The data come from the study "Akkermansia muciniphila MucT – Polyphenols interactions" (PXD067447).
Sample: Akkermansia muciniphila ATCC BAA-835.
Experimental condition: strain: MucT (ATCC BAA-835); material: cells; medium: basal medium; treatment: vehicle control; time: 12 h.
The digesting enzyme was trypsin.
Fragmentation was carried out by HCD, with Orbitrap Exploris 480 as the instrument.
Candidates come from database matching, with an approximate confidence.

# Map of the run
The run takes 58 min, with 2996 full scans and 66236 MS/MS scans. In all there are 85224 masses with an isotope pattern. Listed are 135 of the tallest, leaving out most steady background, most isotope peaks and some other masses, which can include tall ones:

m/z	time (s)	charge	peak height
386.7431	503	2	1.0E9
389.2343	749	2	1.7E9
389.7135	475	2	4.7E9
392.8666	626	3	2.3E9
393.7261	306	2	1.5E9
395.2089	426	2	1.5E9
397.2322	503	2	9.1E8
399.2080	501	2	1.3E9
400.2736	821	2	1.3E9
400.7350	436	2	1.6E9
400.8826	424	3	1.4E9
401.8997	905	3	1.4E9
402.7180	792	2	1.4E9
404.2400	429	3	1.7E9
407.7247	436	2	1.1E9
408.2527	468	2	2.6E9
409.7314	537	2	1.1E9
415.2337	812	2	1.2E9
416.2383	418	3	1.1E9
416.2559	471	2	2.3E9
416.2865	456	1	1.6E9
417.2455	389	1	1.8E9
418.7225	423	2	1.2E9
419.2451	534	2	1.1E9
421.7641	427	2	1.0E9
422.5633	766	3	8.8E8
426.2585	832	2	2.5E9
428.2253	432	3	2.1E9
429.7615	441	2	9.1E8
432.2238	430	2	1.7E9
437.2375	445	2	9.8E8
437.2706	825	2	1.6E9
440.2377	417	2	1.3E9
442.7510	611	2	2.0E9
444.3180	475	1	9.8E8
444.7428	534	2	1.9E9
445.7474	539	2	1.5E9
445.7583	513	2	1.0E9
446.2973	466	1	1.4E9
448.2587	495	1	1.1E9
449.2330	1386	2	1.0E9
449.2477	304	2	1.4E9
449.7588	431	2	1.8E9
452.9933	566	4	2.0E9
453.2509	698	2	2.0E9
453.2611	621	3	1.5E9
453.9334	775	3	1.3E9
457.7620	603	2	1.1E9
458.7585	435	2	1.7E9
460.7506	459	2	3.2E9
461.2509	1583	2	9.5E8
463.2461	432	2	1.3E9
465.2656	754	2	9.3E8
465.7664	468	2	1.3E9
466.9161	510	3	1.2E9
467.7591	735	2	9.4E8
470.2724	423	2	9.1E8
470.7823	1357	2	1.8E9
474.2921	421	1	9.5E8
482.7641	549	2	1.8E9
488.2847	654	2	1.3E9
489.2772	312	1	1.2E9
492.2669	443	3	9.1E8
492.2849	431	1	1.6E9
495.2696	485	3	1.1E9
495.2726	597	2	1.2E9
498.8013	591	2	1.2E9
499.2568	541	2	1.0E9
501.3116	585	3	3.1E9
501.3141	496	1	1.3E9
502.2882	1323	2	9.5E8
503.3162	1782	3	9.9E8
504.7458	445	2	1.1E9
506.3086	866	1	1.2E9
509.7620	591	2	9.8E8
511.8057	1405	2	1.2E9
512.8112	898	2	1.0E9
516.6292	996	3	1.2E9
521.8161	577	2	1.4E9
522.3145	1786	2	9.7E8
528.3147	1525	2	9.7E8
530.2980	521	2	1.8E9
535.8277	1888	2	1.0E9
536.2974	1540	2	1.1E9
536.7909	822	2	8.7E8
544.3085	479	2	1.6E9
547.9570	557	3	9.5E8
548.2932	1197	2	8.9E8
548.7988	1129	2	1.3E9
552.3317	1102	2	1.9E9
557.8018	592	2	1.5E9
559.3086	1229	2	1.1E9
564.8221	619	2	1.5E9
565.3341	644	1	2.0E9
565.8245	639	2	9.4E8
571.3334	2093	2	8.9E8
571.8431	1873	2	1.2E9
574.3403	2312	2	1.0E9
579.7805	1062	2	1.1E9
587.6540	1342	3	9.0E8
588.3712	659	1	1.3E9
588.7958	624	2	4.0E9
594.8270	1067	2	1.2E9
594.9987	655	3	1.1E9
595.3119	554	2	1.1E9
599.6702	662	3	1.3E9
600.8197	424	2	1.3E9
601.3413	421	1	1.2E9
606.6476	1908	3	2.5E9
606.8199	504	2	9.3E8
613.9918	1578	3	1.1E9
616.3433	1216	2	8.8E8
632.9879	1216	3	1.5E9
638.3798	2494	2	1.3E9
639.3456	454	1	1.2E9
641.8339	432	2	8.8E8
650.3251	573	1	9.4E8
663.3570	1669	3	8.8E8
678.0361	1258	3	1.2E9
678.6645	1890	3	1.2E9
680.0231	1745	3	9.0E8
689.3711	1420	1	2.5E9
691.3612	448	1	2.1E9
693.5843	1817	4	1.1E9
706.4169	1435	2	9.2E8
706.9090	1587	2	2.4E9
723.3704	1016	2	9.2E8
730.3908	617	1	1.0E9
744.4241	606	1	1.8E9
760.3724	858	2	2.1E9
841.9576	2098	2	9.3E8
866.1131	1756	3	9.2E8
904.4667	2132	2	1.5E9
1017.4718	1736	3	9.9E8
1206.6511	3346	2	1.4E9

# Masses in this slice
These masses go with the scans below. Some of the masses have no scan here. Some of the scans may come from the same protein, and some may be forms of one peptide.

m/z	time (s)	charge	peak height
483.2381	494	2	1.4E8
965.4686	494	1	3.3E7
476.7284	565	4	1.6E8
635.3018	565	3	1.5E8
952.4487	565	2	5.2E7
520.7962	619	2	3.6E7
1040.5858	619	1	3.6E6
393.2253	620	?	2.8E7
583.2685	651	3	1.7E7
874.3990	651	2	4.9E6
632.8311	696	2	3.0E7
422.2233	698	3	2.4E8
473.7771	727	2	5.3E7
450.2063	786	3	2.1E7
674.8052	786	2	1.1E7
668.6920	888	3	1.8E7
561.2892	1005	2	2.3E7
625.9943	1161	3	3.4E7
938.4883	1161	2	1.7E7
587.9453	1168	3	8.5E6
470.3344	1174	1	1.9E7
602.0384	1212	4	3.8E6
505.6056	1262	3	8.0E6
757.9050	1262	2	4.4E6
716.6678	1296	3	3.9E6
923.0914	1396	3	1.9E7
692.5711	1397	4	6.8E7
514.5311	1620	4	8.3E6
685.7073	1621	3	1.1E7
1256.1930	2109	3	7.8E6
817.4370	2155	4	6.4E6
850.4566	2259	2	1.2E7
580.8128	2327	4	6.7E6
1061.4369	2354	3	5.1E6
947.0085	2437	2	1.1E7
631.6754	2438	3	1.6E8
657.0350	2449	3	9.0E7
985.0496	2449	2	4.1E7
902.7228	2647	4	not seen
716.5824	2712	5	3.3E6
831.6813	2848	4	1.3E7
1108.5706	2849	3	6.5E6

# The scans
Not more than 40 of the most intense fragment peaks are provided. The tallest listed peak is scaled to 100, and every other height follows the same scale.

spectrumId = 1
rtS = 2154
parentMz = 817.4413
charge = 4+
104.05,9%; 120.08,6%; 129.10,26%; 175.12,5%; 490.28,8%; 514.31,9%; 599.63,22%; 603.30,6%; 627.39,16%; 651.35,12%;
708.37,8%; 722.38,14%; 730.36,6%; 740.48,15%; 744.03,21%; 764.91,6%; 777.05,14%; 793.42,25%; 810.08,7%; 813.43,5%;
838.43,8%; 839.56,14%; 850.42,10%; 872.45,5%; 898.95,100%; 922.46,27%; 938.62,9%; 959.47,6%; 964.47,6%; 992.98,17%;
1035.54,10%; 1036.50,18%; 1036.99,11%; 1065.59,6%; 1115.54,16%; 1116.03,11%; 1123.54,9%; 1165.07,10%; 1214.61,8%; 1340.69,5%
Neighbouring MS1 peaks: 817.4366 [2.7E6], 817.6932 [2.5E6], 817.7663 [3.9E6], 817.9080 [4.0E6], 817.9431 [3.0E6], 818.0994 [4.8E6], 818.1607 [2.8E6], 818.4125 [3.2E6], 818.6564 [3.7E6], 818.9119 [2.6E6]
Proposed peptide: VTEKDFVKVDGRHMTPMEEVVVLLNKPR
Confidence in the match: 90%
Protein: Pseudouridine synthase (Amuc_0242, B2UMD6)
Annotated peaks:
ion	m/z
b19+++	744.03
b19++	1115.54
y5+	627.39
y6+	740.48
y7+	839.56
b20+++	777.05
b20++	1165.07
y4+	514.31
imm(M)	104.05
y8+	938.62
b21++	1214.61
b21+++	810.08
imm(F)	120.08
b15++	872.45
y1+	175.12
Likely also present: GTKDLDKTILDTNLEAAYEIAR, 3+, precursor 817.44. Ions: y5+ 651.35, y6+ 722.38, y7+ 793.42, y8+ 922.46

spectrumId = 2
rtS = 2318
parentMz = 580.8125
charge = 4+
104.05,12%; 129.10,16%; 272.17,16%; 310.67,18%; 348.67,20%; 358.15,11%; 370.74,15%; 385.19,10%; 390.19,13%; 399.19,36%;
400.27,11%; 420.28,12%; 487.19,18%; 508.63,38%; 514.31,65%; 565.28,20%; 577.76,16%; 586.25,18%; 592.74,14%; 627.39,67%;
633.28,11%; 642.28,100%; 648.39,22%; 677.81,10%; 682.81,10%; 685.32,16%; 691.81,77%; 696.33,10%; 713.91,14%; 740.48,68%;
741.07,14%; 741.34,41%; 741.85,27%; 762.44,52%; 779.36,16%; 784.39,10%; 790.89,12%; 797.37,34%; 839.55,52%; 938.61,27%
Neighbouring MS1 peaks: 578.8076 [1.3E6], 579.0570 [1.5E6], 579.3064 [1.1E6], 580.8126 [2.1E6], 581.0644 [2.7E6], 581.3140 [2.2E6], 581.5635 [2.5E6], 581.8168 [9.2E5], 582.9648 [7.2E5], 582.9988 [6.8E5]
Against scan 1, the neutral mass is about 946.52 Da lighter. Shared peaks include that scan's y4+, y5+, y6+, y7+ and y8+. Moved by the same mass, divided by the ion's charge: that scan's b15++ to 399.19 (b7++ here), b19++ to 642.28 (b11++ here), b20++ to 691.81 (b12++ here), b21++ to 741.34 (b13++ here).
Proposed peptide: VDGRHMTPMEEVVVLLNKPR
Confidence in the match: 99%
Protein: Pseudouridine synthase (Amuc_0242, B2UMD6)
Annotated peaks:
ion	m/z
b11++	642.28
b12++	691.81
y6+	740.48
y5+	627.39
y4+	514.31
y13++	762.44
y7+	839.55
b13++	741.34
y13+++	508.63
b7++	399.19
b7+	797.37
y8+	938.61
y11++	648.39
b6++	348.67
b5+	565.28
int. PMEE	487.19
int. PMEEV	586.25
int. PMEEVV	685.32
b7-H2O+	779.36
b10++	577.76
y2+	272.17
y6++	370.74
y12++	713.91
b7-H2O++	390.19
y7++	420.28
imm(M)	104.05
b14++	790.89
int. PME	358.15
b11-H2O++	633.28
y3+	400.27
b12-H2O++	682.81
b6+	696.33

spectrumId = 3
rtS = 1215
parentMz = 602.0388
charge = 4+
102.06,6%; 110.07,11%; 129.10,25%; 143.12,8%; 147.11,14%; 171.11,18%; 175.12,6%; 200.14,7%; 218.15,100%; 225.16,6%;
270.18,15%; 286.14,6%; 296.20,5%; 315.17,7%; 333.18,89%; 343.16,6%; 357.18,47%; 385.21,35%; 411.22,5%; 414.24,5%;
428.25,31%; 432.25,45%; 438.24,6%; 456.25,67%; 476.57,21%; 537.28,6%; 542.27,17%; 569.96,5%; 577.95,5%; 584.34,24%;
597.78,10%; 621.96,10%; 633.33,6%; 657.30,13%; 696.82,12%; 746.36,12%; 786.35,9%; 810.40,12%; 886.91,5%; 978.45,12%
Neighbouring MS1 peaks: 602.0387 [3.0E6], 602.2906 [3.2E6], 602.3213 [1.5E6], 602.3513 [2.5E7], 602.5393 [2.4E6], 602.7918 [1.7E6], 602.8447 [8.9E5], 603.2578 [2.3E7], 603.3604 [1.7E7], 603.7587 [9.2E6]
Proposed peptide: TRFVETEDEREVKEDGYFR
Confidence in the match: 90%
Protein: Pseudouridine synthase (Amuc_0242, B2UMD6)
Annotated peaks:
ion	m/z
y11+++	476.57
y4+	542.27
y5+	657.30
b12++	746.36
b13++	810.40
b11++	696.82
b8+	978.45
p-NH3++++	597.78
b15+++	621.96
y6+	786.35
b5+	633.33
y1+	175.12
imm(E)	102.06
y14++	886.91

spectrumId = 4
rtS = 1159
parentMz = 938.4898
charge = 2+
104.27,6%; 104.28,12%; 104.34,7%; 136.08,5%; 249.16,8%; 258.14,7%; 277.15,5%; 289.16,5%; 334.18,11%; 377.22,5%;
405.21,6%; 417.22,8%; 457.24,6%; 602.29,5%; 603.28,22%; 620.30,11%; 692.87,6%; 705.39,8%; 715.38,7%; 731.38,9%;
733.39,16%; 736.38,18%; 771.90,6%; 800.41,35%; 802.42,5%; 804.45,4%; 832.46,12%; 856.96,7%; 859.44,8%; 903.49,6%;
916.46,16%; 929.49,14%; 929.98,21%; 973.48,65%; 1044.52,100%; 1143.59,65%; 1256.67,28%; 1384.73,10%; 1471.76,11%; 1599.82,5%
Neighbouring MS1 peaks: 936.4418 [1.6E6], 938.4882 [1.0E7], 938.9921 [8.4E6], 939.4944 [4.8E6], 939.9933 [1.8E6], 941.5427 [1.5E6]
Proposed peptide: YLGASQLVAGGGAKGEQGGR
Confidence in the match: 99%
Protein: Pseudouridine synthase (Amuc_0242, B2UMD6)
Annotated peaks:
ion	m/z
y12+	1044.52
y13+	1143.59
y11+	973.48
y18++	800.41
y14+	1256.67
y6+	603.28
p-NH3++	929.98
y16++	736.38
y10+	916.46
b7+	733.39
p-H2O++	929.49
b8+	832.46
y16+	1471.76
b3+	334.18
b6+	620.30
y15+	1384.73
y7+	731.38
y4+	417.22
a7+	705.39
y9+	859.44
a2+	249.16
b7-H2O+	715.38
y19++	856.96
y17++	771.90
b4+	405.21
y15++	692.87
b9+	903.49
y3+	289.16
b6-H2O+	602.29
imm(Y)	136.08
y8+	802.42
b2+	277.15
a4+	377.22
y18+	1599.82

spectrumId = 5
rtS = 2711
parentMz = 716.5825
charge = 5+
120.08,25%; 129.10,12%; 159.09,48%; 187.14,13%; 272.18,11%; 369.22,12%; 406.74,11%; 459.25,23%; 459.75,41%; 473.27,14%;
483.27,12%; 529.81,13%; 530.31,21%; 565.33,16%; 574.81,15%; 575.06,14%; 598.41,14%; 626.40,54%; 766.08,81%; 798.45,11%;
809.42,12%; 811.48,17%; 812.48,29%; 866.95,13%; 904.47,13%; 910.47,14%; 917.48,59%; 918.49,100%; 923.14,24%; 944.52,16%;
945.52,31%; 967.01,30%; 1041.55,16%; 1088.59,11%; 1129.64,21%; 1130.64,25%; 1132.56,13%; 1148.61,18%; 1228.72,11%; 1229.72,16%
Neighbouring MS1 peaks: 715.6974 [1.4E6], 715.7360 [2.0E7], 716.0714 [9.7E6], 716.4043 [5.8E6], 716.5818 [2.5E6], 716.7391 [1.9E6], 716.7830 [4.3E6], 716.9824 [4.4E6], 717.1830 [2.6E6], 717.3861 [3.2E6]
Proposed peptide: VRIGSLWGGDLEPGGWKFLDDADVALSLKNPPR
Confidence in the match: 90%
Protein: Pseudouridine synthase (Amuc_0242, B2UMD6)
Annotated peaks:
ion	m/z
y21+++	766.08
b6+	626.40
imm(W)	159.09
b7+	812.48
b2-NH3++	120.08
y26+++	923.14
y21++	1148.61
y7+	811.48
b10+	1041.55
a6+	598.41
y4+	483.27
y3+	369.22
y2+	272.18
b7++	406.74

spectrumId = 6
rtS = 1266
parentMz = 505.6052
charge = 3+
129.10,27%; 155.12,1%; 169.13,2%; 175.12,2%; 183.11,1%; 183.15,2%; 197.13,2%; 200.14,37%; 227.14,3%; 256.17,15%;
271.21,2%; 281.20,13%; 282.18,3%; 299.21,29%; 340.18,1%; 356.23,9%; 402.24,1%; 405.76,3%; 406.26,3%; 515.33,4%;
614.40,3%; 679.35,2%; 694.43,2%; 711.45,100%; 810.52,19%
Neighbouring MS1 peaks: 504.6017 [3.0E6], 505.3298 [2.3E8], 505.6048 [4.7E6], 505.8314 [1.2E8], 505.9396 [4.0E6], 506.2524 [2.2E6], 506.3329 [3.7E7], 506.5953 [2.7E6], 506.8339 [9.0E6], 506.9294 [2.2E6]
Proposed peptide: VEVNGKVIDTPGMR
Confidence in the match: 55%
Protein: Pseudouridine synthase (Amuc_0242, B2UMD6), if the peptide is right
Annotated peaks:
ion	m/z
y1+	175.12
Likely also present: AKVPVINLR, 2+, precursor 505.33. Ions: b2+ 200.14, b3+ 299.21, y3+ 402.24, y4+ 515.33, y5+ 614.40, y6+ 711.45, y7+ 810.52

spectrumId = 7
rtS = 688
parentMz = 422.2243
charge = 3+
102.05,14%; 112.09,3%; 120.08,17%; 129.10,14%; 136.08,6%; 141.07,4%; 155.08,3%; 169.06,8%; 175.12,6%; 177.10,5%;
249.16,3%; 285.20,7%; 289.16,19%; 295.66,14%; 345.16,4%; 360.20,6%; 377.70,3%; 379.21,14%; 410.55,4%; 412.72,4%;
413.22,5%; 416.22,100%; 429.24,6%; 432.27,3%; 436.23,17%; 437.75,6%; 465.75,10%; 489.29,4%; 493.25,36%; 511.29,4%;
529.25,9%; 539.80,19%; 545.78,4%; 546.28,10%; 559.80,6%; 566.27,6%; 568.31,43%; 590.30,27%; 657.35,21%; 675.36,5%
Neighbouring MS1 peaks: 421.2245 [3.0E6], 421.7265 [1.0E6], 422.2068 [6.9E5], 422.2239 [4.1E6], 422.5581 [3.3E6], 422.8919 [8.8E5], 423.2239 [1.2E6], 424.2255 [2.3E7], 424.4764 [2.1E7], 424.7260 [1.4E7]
Proposed peptide: EGGFRKPGFGGR
Confidence in the match: 99%
Protein: Pseudouridine synthase (Amuc_0242, B2UMD6)
Annotated peaks:
ion	m/z
p-H2O+++	416.22
y11++	568.31
y5+	493.25
y6+	590.30
b6-H2O+	657.35
y10++	539.80
y3+	289.16
imm(F)	120.08
y4+	436.23
a1+	102.05
y6++	295.66
y11+++	379.21
b5-H2O+	529.25
b2-H2O+	169.06
int. RK	285.20
y8++	437.75
y8-NH3++	429.24
y10+++	360.20
y11-NH3++	559.80
y1+	175.12
b6+	675.36
int. GFRK	489.29
y9++	511.29
b11++	545.78
b7-H2O++	377.70
int. PG	155.08
imm(R-NH3)	112.09
int. FRK	432.27

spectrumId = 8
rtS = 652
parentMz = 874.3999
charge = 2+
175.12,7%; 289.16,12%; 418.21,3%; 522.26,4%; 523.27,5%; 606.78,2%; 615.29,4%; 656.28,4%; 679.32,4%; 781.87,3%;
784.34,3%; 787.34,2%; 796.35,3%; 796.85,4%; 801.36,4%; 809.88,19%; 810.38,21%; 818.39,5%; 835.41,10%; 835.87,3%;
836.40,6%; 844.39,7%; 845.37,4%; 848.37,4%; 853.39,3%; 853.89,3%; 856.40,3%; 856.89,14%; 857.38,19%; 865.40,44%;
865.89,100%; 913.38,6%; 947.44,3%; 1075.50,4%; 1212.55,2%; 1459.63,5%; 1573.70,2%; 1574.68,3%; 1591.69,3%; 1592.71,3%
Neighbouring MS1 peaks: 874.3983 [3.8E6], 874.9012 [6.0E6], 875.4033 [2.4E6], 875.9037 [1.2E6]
Proposed peptide: EGGFQHQEGGFRENR
Confidence in the match: 99%
Protein: Pseudouridine synthase (Amuc_0242, B2UMD6)
Annotated peaks:
ion	m/z
p-NH3++	865.89
p-H2O++	865.40
y14++ 13C	810.38
y14++	809.88
y2+	289.16
y7+	835.41
y1+	175.12
b8+	913.38
y7-NH3+	818.39
b13+	1459.63
y10++	615.29
y9-NH3+	1075.50
y11++	679.32
b6+	656.28
y14-NH3++	801.36
b7+	784.34
y8-NH3+	947.44
y3+	418.21
y10-NH3++	606.78
y10-NH3+	1212.55
b14+	1573.70
b14++	787.34

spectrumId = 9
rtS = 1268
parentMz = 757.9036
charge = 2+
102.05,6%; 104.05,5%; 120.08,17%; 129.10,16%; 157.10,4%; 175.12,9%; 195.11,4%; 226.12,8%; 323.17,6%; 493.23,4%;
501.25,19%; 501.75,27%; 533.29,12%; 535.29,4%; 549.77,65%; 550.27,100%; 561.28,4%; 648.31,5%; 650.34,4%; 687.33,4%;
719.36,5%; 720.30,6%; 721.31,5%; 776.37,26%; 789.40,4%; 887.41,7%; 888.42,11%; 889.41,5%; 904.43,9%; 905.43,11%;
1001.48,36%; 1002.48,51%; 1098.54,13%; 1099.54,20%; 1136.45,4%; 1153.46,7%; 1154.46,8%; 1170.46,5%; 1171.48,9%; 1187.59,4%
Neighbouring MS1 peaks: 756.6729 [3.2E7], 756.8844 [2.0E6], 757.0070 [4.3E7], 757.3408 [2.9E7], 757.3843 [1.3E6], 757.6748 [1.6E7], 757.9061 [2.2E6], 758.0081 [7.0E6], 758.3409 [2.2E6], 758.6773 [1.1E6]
Proposed peptide: VEVNGKVIDTPGMR
Confidence in the match: 60%
Protein: Pseudouridine synthase (Amuc_0242, B2UMD6), if the peptide is right
Annotated peaks:
ion	m/z
y1+	175.12
imm(E)	102.05
imm(M)	104.05
y5+	561.28
y7+	789.40

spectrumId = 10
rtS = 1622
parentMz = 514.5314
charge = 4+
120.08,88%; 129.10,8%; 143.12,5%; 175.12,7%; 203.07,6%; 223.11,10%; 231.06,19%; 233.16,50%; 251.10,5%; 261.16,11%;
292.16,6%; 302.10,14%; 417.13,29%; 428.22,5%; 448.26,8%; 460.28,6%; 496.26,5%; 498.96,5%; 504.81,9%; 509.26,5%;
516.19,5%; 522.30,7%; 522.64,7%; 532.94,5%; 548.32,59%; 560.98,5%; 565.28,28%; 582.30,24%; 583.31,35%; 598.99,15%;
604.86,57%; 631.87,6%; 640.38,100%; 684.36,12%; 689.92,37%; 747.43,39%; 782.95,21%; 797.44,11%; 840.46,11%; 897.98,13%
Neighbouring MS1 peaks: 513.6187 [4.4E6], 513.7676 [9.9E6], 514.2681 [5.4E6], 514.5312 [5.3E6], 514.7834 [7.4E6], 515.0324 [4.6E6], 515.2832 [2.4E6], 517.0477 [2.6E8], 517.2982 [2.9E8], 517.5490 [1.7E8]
Proposed peptide: FLDDADVALSLKNPPRQR
Confidence in the match: 99%
Protein: Pseudouridine synthase (Amuc_0242, B2UMD6)
Annotated peaks:
ion	m/z
y11++	640.38
imm(F)	120.08
y9++	548.32
y10++	604.86
a2+	233.16
y13++	747.43
y12++	689.92
int. DDAD	417.13
y14++	782.95
int. DD	231.06
y16+++	598.99
int. DDA	302.10
y16++	897.98
y15++	840.46
b2+	261.16
y8++	504.81
y7++	448.26
y14+++ 13C	522.64
y1+	175.12
y14+++	522.30
y12+++	460.28
y11-NH3++	631.87
int. DD-CO	203.07

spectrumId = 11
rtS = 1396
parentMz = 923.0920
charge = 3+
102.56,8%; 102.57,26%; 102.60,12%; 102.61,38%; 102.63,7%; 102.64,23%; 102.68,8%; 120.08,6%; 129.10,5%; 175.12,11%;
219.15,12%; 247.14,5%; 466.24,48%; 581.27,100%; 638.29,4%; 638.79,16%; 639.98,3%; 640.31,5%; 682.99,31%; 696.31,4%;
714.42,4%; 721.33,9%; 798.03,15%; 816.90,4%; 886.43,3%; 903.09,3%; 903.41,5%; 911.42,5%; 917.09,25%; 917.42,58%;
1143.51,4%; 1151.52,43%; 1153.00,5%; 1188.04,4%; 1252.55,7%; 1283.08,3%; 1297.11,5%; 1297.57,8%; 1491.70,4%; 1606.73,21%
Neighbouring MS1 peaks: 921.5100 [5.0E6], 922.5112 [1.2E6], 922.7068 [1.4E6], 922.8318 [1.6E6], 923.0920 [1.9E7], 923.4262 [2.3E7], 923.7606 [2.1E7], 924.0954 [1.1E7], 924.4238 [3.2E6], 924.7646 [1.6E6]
Proposed peptide: FVETEDEREVKEDGYFRGDSGFR
Confidence in the match: 90%
Protein: Pseudouridine synthase (Amuc_0242, B2UMD6)
Annotated peaks:
ion	m/z
y5+	581.27
p-NH3+++	917.42
y4+	466.24
b19++	1151.52
p-H2O+++	917.09
b13+	1606.73
y11++	638.79
y20+++	798.03
a2+	219.15
y1+	175.12
y21-NH3++	1252.55
imm(F)	120.08
b2+	247.14
y14++	816.90
b12+	1491.70
y20-NH3++	1188.04
y6+	638.29

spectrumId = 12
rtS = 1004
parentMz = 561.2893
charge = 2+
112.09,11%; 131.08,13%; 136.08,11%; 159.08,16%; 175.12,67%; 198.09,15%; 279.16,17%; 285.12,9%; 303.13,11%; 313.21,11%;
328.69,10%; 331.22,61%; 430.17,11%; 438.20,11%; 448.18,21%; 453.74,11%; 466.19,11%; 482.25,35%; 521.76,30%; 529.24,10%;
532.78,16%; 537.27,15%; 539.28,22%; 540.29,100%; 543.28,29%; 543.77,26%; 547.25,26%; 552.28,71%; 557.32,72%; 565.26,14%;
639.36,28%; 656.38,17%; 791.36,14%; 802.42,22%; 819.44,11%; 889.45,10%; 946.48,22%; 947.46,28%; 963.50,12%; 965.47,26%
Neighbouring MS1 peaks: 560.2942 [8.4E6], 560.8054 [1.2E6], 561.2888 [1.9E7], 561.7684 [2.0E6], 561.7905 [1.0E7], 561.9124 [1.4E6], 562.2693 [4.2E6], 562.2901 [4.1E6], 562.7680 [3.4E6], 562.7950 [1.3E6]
Proposed peptide: EAGFKEERR
Confidence in the match: 45%
Protein: Pseudouridine synthase (Amuc_0242, B2UMD6), if the peptide is right
Annotated peaks:
ion	m/z
p-H2O++	552.28
y1+	175.12
y2+	331.22
b8+	947.46
b7+	791.36
y2-H2O+	313.21
imm(R-NH3)	112.09

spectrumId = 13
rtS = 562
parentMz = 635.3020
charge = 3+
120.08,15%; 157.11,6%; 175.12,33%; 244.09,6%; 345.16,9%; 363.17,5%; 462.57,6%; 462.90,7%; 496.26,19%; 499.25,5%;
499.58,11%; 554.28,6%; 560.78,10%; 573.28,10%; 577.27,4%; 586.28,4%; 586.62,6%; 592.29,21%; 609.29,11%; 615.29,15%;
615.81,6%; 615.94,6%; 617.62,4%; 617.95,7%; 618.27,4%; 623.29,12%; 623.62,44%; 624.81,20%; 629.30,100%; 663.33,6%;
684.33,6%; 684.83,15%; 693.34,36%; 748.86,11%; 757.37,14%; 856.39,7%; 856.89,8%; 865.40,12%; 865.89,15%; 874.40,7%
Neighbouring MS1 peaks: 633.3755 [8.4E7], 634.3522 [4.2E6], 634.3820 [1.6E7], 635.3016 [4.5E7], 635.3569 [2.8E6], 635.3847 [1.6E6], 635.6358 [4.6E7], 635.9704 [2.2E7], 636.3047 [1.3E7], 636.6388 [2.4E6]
Compared with scan 8, this peptide measures about 156.10 Da heavier. Recurring here: that scan's y1+. Moved by the same mass, divided by the ion's charge: scan 8's b14++ to 865.40 (b15++ here), y10++ to 693.34 (y11++ here), y11++ to 757.37 (y12++ here).
Proposed peptide: EGGFQHQEGGFRENRR
Confidence in the match: 90%
Protein: Pseudouridine synthase (Amuc_0242, B2UMD6)
Annotated peaks:
ion	m/z
p-H2O+++	629.30
y11++	693.34
y1+	175.12
y15+++	592.29
y10++	624.81
y8++	496.26
y11-NH3++	684.83
b15++ 13C	865.89
imm(F)	120.08
y12++	757.37
b15++	865.40
y12-NH3++	748.86
y14+++	573.28
y9++	560.78
b15-H2O++ 13C	856.89
b15-H2O++	856.39
y10-H2O++	615.81
b3+	244.09
y13+++	554.28
y11-H2O++	684.33
y1-H2O+	157.11

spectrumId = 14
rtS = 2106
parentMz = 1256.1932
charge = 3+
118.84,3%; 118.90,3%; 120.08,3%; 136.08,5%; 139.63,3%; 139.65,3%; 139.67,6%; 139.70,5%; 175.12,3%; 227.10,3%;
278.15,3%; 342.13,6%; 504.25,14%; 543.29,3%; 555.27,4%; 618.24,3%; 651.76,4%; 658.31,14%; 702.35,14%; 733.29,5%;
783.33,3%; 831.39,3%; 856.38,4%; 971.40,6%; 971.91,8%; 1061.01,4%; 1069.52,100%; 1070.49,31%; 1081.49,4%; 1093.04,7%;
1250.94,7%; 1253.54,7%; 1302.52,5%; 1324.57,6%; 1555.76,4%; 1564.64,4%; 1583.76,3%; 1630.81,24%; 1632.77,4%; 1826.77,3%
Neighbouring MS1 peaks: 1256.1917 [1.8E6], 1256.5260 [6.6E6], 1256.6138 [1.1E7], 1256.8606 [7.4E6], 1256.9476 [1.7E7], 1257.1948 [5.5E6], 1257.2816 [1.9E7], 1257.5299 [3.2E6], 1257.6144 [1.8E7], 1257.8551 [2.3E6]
Proposed peptide: GEQGGRGVDSDEDYVFNPEDFEAGDSYEPTPEMK
Confidence in the match: 90%
Protein: Pseudouridine synthase (Amuc_0242, B2UMD6)
Annotated peaks:
ion	m/z
y6+	702.35
y4+	504.25
y17++ 13C	971.91
y11+	1253.54
int. PED	342.13
y12+	1324.57
y17++	971.40
b14++	733.29
b13+	1302.52
imm(Y)	136.08
b13++	651.76
y9+	1081.49
b15+	1564.64
int. PEDFE	618.24
imm(F)	120.08
y7+	831.39
y2+	278.15
Likely also present: SLRADDQPYLGIVSDPRWDGEGVMIGGVEAGSGAHR, 3+, precursor 1256.61. Ions: y1+ 175.12, b5+ 543.29, b6+ 658.31, y17+ 1583.76, b15+ 1630.81

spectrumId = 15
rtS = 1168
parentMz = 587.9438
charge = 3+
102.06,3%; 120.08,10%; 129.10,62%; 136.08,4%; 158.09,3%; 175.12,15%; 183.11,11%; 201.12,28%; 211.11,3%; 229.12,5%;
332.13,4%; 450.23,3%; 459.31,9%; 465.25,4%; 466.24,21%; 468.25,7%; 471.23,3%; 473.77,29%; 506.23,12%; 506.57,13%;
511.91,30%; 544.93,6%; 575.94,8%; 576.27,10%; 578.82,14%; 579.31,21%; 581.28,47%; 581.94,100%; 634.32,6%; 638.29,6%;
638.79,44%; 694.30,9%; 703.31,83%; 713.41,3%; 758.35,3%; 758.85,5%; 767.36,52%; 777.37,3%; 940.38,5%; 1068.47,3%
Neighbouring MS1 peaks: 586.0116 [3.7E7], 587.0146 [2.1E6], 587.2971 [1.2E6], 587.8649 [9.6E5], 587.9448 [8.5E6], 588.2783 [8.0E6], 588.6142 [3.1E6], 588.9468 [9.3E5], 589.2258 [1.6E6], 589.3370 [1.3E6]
Relative to scan 11, the neutral mass is about 1005.44 Da lighter. The peaks in common include scan 11's y1+, y4+, y6+ and y11++.
Proposed peptide: EVKEDGYFRGDSGFR
Confidence in the match: 98%
Protein: Pseudouridine synthase (Amuc_0242, B2UMD6)
Annotated peaks:
ion	m/z
p-H2O+++	581.94
y12++	703.31
y13++	767.36
y11++	638.79
y13+++	511.91
a2+	201.12
y4+	466.24
y1+	175.12
imm(F)	120.08
y12-H2O++	694.30
b4-H2O+	468.25
y14+++	544.93
y6+	638.29
b2+	229.12
imm(Y)	136.08
y8++	471.23
a1+	102.06
b2-H2O+	211.11
y7-NH3+	777.37
y1-NH3+	158.09
y13-H2O++	758.35

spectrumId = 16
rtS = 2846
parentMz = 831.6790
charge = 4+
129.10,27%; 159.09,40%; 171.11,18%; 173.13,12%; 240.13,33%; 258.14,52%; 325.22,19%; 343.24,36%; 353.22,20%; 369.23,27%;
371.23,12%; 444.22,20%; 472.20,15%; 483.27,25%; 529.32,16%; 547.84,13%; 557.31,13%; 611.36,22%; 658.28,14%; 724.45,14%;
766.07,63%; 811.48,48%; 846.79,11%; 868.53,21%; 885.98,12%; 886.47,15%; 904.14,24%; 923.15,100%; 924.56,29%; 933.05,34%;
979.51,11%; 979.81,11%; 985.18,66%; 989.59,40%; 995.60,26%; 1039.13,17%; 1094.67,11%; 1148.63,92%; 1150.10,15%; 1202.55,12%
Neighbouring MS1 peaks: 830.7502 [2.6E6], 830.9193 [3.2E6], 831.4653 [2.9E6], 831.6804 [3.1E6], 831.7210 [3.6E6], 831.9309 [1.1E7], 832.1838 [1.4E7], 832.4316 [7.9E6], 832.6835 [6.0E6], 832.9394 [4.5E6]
Relative to scan 5, this peptide measures about 255.19 Da lighter. Recurring here: scan 5's y3+, y4+, y7+, y21++, y21+++ and y26+++.
Proposed peptide: IGSLWGGDLEPGGWKFLDDADVALSLKNPPR
Confidence in the match: 99%
Protein: Pseudouridine synthase (Amuc_0242, B2UMD6)
Annotated peaks:
ion	m/z
y26+++	923.15
y21++	1148.63
y27+++	985.18
y21+++	766.07
b3+	258.14
y7+	811.48
imm(W)	159.09
a4+	343.24
b3-H2O+	240.13
y8+	924.56
y3+	369.23
y9+	995.60
y4+	483.27
y25+++	904.14
y5+	611.36
b4-H2O+	353.22
b2+	171.11
a5+	529.32
y6+	724.45
y10++	547.84
b5+	557.31
y16++	885.98
b4+	371.23
y23+++	846.79
y10+	1094.67

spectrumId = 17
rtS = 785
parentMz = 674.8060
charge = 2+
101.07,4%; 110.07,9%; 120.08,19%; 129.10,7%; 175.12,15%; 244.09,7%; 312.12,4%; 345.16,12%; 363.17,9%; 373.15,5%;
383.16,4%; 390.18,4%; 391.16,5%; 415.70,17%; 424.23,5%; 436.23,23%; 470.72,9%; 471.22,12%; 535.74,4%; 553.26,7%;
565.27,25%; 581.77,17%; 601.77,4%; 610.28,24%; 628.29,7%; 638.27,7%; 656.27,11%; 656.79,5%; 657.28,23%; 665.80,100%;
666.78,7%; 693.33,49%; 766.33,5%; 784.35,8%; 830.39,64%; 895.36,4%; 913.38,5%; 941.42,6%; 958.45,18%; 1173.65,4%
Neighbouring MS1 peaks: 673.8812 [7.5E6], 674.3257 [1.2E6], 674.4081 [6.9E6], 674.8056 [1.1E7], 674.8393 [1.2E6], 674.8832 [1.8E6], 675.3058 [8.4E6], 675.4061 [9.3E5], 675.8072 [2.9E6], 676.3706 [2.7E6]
Against scan 8, the neutral mass is about 399.19 Da lighter. Shared peaks include that scan's b6+, b8+ and y1+. Moved by the same mass, divided by the ion's charge: that scan's y7+ to 436.23 (y4+ here), y10++ to 415.70 (y7++ here), y14++ to 610.28 (y11++ here).
Proposed peptide: EGGFQHQEGGFR
Confidence in the match: 99%
Protein: Pseudouridine synthase (Amuc_0242, B2UMD6)
Annotated peaks:
ion	m/z
p-H2O++	665.80
y7+	830.39
y6+	693.33
y5+	565.27
y11++	610.28
y4+	436.23
imm(F)	120.08
y8+	958.45
y7++	415.70
y10++	581.77
y1+	175.12
y8-NH3++	471.22
b6+	656.27
imm(H)	110.07
a4+	363.17
y8-H2O++	470.72
y9++	553.26
a6+	628.29
b6-H2O+	638.27
b3+	244.09
y8-NH3+	941.42
b4+	391.16
b4-H2O+	373.15
b7-H2O+	766.33
b8+	913.38
imm(Q)	101.07
b8-H2O+	895.36
int. GGFQ	390.18
y11-NH3++	601.77

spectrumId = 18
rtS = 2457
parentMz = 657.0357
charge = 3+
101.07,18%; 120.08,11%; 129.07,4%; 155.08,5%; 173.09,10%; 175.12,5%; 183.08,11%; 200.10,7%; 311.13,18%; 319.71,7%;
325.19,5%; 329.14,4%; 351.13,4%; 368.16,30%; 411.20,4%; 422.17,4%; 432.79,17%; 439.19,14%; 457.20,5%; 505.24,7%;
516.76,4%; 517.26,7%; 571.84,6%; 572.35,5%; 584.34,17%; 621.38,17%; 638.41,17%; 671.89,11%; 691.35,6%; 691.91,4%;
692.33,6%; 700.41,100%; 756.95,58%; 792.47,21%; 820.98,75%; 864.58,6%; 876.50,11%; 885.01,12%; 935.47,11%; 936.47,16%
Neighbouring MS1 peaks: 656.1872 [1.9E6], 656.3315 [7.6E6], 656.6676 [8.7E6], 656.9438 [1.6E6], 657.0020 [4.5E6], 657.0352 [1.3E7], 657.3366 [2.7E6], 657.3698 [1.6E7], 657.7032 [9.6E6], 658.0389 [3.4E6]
Proposed peptide: EAQGAIGTVYDLLPPRLR
Confidence in the match: 99%
Protein: Pseudouridine synthase (Amuc_0242, B2UMD6)
Annotated peaks:
ion	m/z
y12++	700.41
y15++	820.98
y13++	756.95
b4-H2O+	368.16
y14++	792.47
imm(Q)	101.07
b3-H2O+	311.13
y5+	638.41
y7++	432.79
b5-H2O+	439.19
y16++	885.01
y16-NH3++	876.50
b2-H2O+	183.08
y11++	671.89
a2+	173.09
int. AQ	200.10
y5++	319.71
y7+	864.58
y9++	571.84
y1+	175.12
b5+	457.20
b3+	329.14
int. GA	129.07

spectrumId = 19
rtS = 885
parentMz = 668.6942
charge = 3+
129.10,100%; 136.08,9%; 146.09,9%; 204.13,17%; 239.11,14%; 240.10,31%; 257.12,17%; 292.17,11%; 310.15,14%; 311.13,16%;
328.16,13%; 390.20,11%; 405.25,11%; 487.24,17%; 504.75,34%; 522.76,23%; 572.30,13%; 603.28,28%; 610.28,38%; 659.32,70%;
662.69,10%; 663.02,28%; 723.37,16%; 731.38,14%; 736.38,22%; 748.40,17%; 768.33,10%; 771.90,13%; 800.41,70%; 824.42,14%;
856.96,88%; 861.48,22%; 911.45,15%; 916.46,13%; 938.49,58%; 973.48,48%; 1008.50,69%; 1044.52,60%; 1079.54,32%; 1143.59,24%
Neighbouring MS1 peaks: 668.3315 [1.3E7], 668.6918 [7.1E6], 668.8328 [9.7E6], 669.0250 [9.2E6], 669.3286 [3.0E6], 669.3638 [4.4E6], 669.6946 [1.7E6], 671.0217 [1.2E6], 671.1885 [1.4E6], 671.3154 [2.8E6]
Against scan 4, this peptide measures about 128.10 Da heavier. Recurring here: scan 4's y10+, y11+, y12+, y13+, y16++, y17++, y18++ and y19++. Shifted by that mass: that scan's b2+ to 405.25 (b3+ here), b6+ to 748.40 (b7+ here), b7+ to 861.48 (b8+ here).
Proposed peptide: KYLGASQLVAGGGAKGEQGGR
Confidence in the match: 99%
Protein: Pseudouridine synthase (Amuc_0242, B2UMD6)
Annotated peaks:
ion	m/z
y19++	856.96
y18++	800.41
y12+	1044.52
y20++	938.49
y11+	973.48
y6+	603.28
p-NH3+++	663.02
y13+	1143.59
y12++	522.76
b8+	861.48
y16++	736.38
b7+	748.40
y11++	487.24
y7+	731.38
y13++	572.30
y17++	771.90
y10+	916.46
b2+	292.17
b3+	405.25
p-H2O+++	662.69
imm(Y)	136.08
Likely also present: QQAPSTIGYADGK, 2+, precursor 668.33. Ions: y2+ 204.13, b2+ 257.12, b3+ 328.16, y4+ 390.20, y6+ 610.28, y7+ 723.37, y8+ 824.42, y9+ 911.45, y10+ 1008.50, y11+ 1079.54

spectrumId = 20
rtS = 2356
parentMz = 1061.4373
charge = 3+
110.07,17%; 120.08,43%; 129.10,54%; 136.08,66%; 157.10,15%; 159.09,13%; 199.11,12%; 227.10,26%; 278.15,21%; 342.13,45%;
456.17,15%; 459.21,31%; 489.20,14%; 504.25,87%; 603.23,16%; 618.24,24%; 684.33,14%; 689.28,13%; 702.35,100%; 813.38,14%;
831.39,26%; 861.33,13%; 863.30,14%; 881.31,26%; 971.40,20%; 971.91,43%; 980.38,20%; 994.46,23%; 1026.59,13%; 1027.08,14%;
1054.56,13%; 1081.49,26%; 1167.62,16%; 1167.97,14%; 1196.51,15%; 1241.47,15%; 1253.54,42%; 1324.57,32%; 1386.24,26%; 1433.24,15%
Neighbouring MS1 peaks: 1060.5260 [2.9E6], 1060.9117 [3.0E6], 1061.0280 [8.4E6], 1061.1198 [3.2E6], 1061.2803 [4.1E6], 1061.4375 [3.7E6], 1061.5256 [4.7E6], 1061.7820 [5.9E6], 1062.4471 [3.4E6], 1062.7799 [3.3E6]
Relative to scan 14, the neutral mass is about 584.27 Da lighter. Shared peaks include that scan's y2+, y4+, y6+, y7+, y9+, y11+, y12+ and y17++. Moved by the same mass: that scan's b15+ to 980.38 (b9+ here).
Proposed peptide: GVDSDEDYVFNPEDFEAGDSYEPTPEMK
Confidence in the match: 99%
Protein: Pseudouridine synthase (Amuc_0242, B2UMD6)
Annotated peaks:
ion	m/z
y6+	702.35
y4+	504.25
imm(Y)	136.08
a2+	129.10
int. PED	342.13
imm(F)	120.08
y17++ 13C	971.91
y11+	1253.54
y12+	1324.57
b8+	881.31
y9+	1081.49
int. PE	227.10
y7+	831.39
int. PEDFE	618.24
y8+	994.46
y2+	278.15
y17++	971.40
b9+	980.38
b6+	603.23
b2+	157.10
y10+	1196.51
b11+	1241.47
b5-H2O+	456.17
y7-H2O+	813.38
y6-H2O+	684.33
b8-H2O+	863.30
int. PEDF	489.20
int. PEDFEA	689.28
int. PT	199.11

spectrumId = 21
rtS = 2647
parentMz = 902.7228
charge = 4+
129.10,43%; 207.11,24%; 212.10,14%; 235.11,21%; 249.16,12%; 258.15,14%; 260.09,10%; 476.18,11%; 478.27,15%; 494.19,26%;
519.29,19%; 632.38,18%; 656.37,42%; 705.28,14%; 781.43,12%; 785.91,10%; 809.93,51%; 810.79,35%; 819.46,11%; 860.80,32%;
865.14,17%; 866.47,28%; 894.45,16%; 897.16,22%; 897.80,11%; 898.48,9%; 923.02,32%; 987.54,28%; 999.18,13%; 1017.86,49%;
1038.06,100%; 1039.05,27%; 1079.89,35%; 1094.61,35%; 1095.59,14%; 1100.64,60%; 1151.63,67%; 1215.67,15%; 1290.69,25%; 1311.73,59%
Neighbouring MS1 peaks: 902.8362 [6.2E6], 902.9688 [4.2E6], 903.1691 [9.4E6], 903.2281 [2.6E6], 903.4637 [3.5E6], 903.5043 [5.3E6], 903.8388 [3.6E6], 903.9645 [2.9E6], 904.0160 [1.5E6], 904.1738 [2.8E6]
Relative to scan 16, this peptide measures about 284.18 Da heavier. The peaks in common include scan 16's b3+. Shifted by that mass, divided by the ion's charge: that scan's y21++ to 1290.69 (y23++ here), y21+++ to 860.80 (y23+++ here), y26+++ to 1017.86 (y28+++ here), y27+++ to 1079.89 (y29+++ here).
Proposed peptide: IGSLWGGDLEPGGWKFLDDADVALSLKNPPRQR
Confidence in the match: 60%
Protein: Pseudouridine synthase (Amuc_0242, B2UMD6), if the peptide is right
Annotated peaks:
ion	m/z
y28+++	1017.86
y29+++	1079.89
y23+++	860.80
y23++	1290.69
b3+	258.15
p-NH3++++	898.48

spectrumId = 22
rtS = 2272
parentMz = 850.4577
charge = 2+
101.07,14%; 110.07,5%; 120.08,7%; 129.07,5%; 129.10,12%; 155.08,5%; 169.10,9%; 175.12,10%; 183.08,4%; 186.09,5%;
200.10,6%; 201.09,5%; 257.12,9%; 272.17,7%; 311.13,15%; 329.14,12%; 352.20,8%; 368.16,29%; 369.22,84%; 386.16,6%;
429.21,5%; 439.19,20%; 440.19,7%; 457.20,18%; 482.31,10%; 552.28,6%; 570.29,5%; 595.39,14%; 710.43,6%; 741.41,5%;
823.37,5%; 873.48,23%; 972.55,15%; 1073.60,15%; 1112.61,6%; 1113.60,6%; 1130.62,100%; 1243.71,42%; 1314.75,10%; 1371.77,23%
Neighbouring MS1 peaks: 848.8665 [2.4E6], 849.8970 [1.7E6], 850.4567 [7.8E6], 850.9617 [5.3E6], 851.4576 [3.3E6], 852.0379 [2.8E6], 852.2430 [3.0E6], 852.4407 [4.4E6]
Relative to scan 18, this peptide measures about 269.18 Da lighter. The peaks in common include scan 18's b3+, b5+ and y1+. Moved by the same mass: that scan's y5+ to 369.22 (y3+ here), y7+ to 595.39 (y5+ here).
Proposed peptide: EAQGAIGTVYDLLPPR
Confidence in the match: 99%
Protein: Pseudouridine synthase (Amuc_0242, B2UMD6)
Annotated peaks:
ion	m/z
y10+	1130.62
y3+	369.22
y11+	1243.71
b4-H2O+	368.16
y7+	873.48
y13+	1371.77
b5-H2O+	439.19
b5+	457.20
b3-H2O+	311.13
y8+	972.55
y9+	1073.60
imm(Q)	101.07
y5+	595.39
b3+	329.14
y4+	482.31
y12+	1314.75
y1+	175.12
int. AQG	257.12
y3-NH3+	352.20
y2+	272.17
y10-H2O+ 13C	1113.60
b4+	386.16
int. AQ	200.10
y10-H2O+	1112.61
b6-H2O+	552.28
int. GA	129.07
a5+	429.21
b6+	570.29
y14-H2O++	741.41
b2+	201.09
int. QG	186.09
b2-H2O+	183.08

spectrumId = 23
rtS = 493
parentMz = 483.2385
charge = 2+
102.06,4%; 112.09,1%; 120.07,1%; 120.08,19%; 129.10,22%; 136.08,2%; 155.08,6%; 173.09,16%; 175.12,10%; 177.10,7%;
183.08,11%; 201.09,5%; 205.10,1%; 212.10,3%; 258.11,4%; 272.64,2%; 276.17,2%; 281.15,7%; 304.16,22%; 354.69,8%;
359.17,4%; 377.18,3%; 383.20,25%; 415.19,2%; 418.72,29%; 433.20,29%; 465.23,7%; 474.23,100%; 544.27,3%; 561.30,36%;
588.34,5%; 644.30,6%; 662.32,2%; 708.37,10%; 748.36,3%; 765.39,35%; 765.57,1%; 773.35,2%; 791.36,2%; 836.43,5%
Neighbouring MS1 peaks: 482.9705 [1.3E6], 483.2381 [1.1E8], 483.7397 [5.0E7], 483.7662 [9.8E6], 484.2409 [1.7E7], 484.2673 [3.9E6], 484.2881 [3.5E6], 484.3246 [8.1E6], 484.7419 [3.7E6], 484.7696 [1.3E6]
Proposed peptide: EAGFKEER
Confidence in the match: 99%
Protein: Pseudouridine synthase (Amuc_0242, B2UMD6)
Annotated peaks:
ion	m/z
p-H2O++	474.23
y4+	561.30
y6+	765.39
y7++	418.72
y3+	433.20
y6++	383.20
y2+	304.16
imm(F)	120.08
a2+	173.09
b2-H2O+	183.08
y1+	175.12
y5+	708.37
y5++	354.69
y4++	281.15
int. GF-CO	177.10
b6-H2O+	644.30
b2+	201.09
y7+	836.43
a1+	102.06
b3+	258.11
y4-NH3+	544.27
y6-NH3+	748.36
y3-H2O+	415.19
b6+	662.32
int. FK	276.17
b7-H2O+	773.35
b7+	791.36
y4-NH3++	272.64
imm(R-NH3)	112.09
int. GF	205.10

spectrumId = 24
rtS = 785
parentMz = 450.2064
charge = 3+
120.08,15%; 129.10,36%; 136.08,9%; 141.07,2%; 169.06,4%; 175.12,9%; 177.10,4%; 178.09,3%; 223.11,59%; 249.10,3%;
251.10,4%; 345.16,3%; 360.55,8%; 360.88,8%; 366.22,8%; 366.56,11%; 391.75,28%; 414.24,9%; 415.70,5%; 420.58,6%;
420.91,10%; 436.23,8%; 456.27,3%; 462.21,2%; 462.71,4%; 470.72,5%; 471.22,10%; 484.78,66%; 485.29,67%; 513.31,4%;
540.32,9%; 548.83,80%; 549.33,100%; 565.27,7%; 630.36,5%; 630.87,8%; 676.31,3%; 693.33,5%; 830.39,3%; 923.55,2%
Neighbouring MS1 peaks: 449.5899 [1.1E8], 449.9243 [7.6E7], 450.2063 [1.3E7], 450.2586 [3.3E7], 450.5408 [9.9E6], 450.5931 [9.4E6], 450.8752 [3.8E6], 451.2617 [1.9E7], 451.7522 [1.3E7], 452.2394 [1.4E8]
Same neutral mass as scan 17, in a different charge state and at about the same time. Shared peaks include scan 17's y1+, y4+, y6+, y7+ and y7++.
Proposed peptide: EGGFQHQEGGFR
Confidence in the match: 90%
Protein: Pseudouridine synthase (Amuc_0242, B2UMD6)
Annotated peaks:
ion	m/z
imm(F)	120.08
y8-NH3++	471.22
y1+	175.12
y4+	436.23
y6+	693.33
y7++	415.70
y8-H2O++	470.72
b2-H2O+	169.06
y6-NH3+	676.31
y7+	830.39

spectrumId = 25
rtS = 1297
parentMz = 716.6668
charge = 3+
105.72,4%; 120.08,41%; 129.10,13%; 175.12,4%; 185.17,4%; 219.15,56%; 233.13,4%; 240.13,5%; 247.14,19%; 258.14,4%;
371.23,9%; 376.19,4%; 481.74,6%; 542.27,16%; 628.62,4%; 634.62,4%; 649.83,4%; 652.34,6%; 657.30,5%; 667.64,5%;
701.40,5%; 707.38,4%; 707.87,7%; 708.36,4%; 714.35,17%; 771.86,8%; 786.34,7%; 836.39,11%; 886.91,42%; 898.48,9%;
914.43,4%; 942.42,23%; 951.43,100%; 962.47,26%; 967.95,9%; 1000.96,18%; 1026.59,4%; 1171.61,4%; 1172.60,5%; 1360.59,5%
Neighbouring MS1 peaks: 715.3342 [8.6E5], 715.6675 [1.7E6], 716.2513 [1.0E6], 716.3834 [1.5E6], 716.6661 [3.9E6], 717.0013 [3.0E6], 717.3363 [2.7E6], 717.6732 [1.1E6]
Compared with scan 3, the neutral mass is about 257.15 Da lighter. Recurring here: scan 3's y1+, y4+, y5+, y6+ and y14++. Moved by the same mass: scan 3's b5+ to 376.19 (b3+ here).
Proposed peptide: FVETEDEREVKEDGYFR
Confidence in the match: 99%
Protein: Pseudouridine synthase (Amuc_0242, B2UMD6)
Annotated peaks:
ion	m/z
y15++	951.43
a2+	219.15
y14++	886.91
imm(F)	120.08
y15-H2O++	942.42
b2+	247.14
y16++	1000.96
y11++	714.35
y4+	542.27
y13++	836.39
y12++	771.86
y6+	786.34
y5+	657.30
int. KE-H2O	240.13
y16+++	667.64
y1+	175.12
int. KE	258.14
b3+	376.19
y15+++	634.62
y10++	649.83

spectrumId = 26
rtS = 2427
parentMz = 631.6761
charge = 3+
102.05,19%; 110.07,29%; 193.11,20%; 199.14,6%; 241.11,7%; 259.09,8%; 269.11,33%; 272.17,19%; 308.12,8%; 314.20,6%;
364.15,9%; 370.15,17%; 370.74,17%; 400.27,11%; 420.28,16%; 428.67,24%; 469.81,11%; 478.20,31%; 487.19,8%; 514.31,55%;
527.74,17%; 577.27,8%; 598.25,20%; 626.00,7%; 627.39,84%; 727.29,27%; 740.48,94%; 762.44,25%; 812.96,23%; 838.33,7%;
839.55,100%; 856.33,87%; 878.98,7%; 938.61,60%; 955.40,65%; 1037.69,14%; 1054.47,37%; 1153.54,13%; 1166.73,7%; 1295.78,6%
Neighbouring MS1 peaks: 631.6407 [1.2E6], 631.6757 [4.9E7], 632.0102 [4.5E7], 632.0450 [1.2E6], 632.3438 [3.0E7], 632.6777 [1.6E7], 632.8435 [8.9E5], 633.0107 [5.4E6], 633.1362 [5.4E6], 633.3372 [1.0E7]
Compared with scan 2, the neutral mass is about 427.21 Da lighter. The peaks in common include that scan's y4+, y5+, y6+, y6++, y7+, y7++, y8+ and y13++. Shifted by that mass, divided by the ion's charge: scan 2's b7+ to 370.15 (b3+ here), b10++ to 364.15 (b6++ here), b11++ to 428.67 (b7++ here), b12++ to 478.20 (b8++ here), b13++ to 527.74 (b9++ here).
Proposed peptide: HMTPMEEVVVLLNKPR
Confidence in the match: 99%
Protein: Pseudouridine synthase (Amuc_0242, B2UMD6)
Annotated peaks:
ion	m/z
y7+	839.55
y6+	740.48
b7+	856.33
y5+	627.39
b8+	955.40
y8+	938.61
y4+	514.31
b9+	1054.47
b2+	269.11
b8++	478.20
imm(H)	110.07
b6+	727.29
y13++	762.44
b7++	428.67
y14++	812.96
b5+	598.25
imm(E)	102.05
y2+	272.17
y6++	370.74
b9++	527.74
b3+	370.15
y7++	420.28
y9+	1037.69
b10+	1153.54
y8++	469.81
y3+	400.27
b6++	364.15
int. PMEE	487.19
b10++	577.27
int. EE	259.09
a2+	241.11
b7-H2O+	838.33
p-NH3+++	626.00
y10+	1166.73
y5++	314.20
y11+	1295.78
int. VV	199.14

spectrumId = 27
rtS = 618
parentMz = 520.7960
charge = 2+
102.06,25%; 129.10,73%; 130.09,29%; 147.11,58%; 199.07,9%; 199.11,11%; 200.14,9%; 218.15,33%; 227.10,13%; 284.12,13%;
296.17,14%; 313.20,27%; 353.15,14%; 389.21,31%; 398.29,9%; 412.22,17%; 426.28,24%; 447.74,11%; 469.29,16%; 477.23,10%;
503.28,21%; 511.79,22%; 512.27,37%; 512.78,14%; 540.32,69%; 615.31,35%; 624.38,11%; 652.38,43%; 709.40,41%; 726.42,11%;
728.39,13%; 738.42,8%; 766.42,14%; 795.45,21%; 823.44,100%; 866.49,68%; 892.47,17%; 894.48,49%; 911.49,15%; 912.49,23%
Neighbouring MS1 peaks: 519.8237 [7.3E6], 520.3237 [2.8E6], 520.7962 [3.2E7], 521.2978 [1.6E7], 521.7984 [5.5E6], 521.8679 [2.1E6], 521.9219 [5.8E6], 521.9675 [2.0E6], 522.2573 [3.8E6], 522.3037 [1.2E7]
Proposed peptide: GVRIPEGNAK
Confidence in the match: 99%
Protein: Pseudouridine synthase (Amuc_0242, B2UMD6)
Annotated peaks:
ion	m/z
b8+	823.44
a2+	129.10
y8-H2O+	866.49
y1+	147.11
b9+	894.48
b6+	652.38
b7+	709.40
y6+	615.31
y2+	218.15
y4+	389.21
y1-NH3+	130.09
b3+	313.20
imm(E)	102.06
b4+	426.28
p-H2O++	511.79
a8+	795.45
b8++	412.22
b3-NH3+	296.17
int. PEG	284.12
int. PE	227.10
y7+	728.39
int. PE-CO	199.11
a6+	624.38
b9++	447.74
a4+	398.29
y2-H2O+	200.14

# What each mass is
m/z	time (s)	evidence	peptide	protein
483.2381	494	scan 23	EAGFKEER	Pseudouridine synthase (B2UMD6)
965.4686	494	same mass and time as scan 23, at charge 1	EAGFKEER	Pseudouridine synthase (B2UMD6)
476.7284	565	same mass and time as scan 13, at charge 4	EGGFQHQEGGFRENRR	Pseudouridine synthase (B2UMD6)
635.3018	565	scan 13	EGGFQHQEGGFRENRR	Pseudouridine synthase (B2UMD6)
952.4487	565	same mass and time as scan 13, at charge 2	EGGFQHQEGGFRENRR	Pseudouridine synthase (B2UMD6)
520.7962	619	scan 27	GVRIPEGNAK	Pseudouridine synthase (B2UMD6)
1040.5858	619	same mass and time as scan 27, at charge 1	GVRIPEGNAK	Pseudouridine synthase (B2UMD6)
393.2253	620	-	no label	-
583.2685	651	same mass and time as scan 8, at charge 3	EGGFQHQEGGFRENR	Pseudouridine synthase (B2UMD6)
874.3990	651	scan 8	EGGFQHQEGGFRENR	Pseudouridine synthase (B2UMD6)
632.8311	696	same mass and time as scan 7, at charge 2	EGGFRKPGFGGR	Pseudouridine synthase (B2UMD6)
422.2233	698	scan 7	EGGFRKPGFGGR	Pseudouridine synthase (B2UMD6)
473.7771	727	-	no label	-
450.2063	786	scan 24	EGGFQHQEGGFR	Pseudouridine synthase (B2UMD6)
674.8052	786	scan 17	EGGFQHQEGGFR	Pseudouridine synthase (B2UMD6)
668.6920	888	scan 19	KYLGASQLVAGGGAKGEQGGR	Pseudouridine synthase (B2UMD6)
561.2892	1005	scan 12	EAGFKEERR (only a guess)	Pseudouridine synthase (B2UMD6), if the peptide is right
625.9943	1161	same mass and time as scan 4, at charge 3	YLGASQLVAGGGAKGEQGGR	Pseudouridine synthase (B2UMD6)
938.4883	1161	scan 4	YLGASQLVAGGGAKGEQGGR	Pseudouridine synthase (B2UMD6)
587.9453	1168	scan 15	EVKEDGYFRGDSGFR	Pseudouridine synthase (B2UMD6)
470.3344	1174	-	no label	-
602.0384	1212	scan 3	TRFVETEDEREVKEDGYFR	Pseudouridine synthase (B2UMD6)
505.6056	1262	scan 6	VEVNGKVIDTPGMR (uncertain)	Pseudouridine synthase (B2UMD6), if the peptide is right
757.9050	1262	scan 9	VEVNGKVIDTPGMR (uncertain)	Pseudouridine synthase (B2UMD6), if the peptide is right
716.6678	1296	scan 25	FVETEDEREVKEDGYFR	Pseudouridine synthase (B2UMD6)
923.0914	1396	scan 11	FVETEDEREVKEDGYFRGDSGFR	Pseudouridine synthase (B2UMD6)
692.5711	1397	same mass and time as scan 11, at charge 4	FVETEDEREVKEDGYFRGDSGFR	Pseudouridine synthase (B2UMD6)
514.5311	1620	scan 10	FLDDADVALSLKNPPRQR	Pseudouridine synthase (B2UMD6)
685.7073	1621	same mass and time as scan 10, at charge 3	FLDDADVALSLKNPPRQR	Pseudouridine synthase (B2UMD6)
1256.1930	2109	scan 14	GEQGGRGVDSDEDYVFNPEDFEAGDSYEPTPEMK	Pseudouridine synthase (B2UMD6)
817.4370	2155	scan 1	VTEKDFVKVDGRHMTPMEEVVVLLNKPR	Pseudouridine synthase (B2UMD6)
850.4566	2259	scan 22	EAQGAIGTVYDLLPPR	Pseudouridine synthase (B2UMD6)
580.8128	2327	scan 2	VDGRHMTPMEEVVVLLNKPR	Pseudouridine synthase (B2UMD6)
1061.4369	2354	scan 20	GVDSDEDYVFNPEDFEAGDSYEPTPEMK	Pseudouridine synthase (B2UMD6)
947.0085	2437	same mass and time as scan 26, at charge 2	HMTPMEEVVVLLNKPR	Pseudouridine synthase (B2UMD6)
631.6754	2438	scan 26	HMTPMEEVVVLLNKPR	Pseudouridine synthase (B2UMD6)
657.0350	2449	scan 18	EAQGAIGTVYDLLPPRLR	Pseudouridine synthase (B2UMD6)
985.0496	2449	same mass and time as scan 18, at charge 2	EAQGAIGTVYDLLPPRLR	Pseudouridine synthase (B2UMD6)
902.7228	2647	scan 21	IGSLWGGDLEPGGWKFLDDADVALSLKNPPRQR (uncertain)	Pseudouridine synthase (B2UMD6), if the peptide is right
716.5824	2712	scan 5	VRIGSLWGGDLEPGGWKFLDDADVALSLKNPPR	Pseudouridine synthase (B2UMD6)
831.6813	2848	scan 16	IGSLWGGDLEPGGWKFLDDADVALSLKNPPR	Pseudouridine synthase (B2UMD6)
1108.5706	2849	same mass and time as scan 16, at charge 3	IGSLWGGDLEPGGWKFLDDADVALSLKNPPR	Pseudouridine synthase (B2UMD6)

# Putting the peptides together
- Scans 1, 2, 3, 4, 5, 7, 8, 10, 11, 13, 14, 15, 16, 17, 18, 19, 20, 22, 23, 24, 25, 26 and 27: 22 peptides of Pseudouridine synthase (Amuc_0242, B2UMD6). These scans cover residues 54-81, 88-105, 163-172, 213-321, 348-355, 373-388 and 444-455 of its 467 residues. Scans 6, 9, 12 and 21 may belong here too.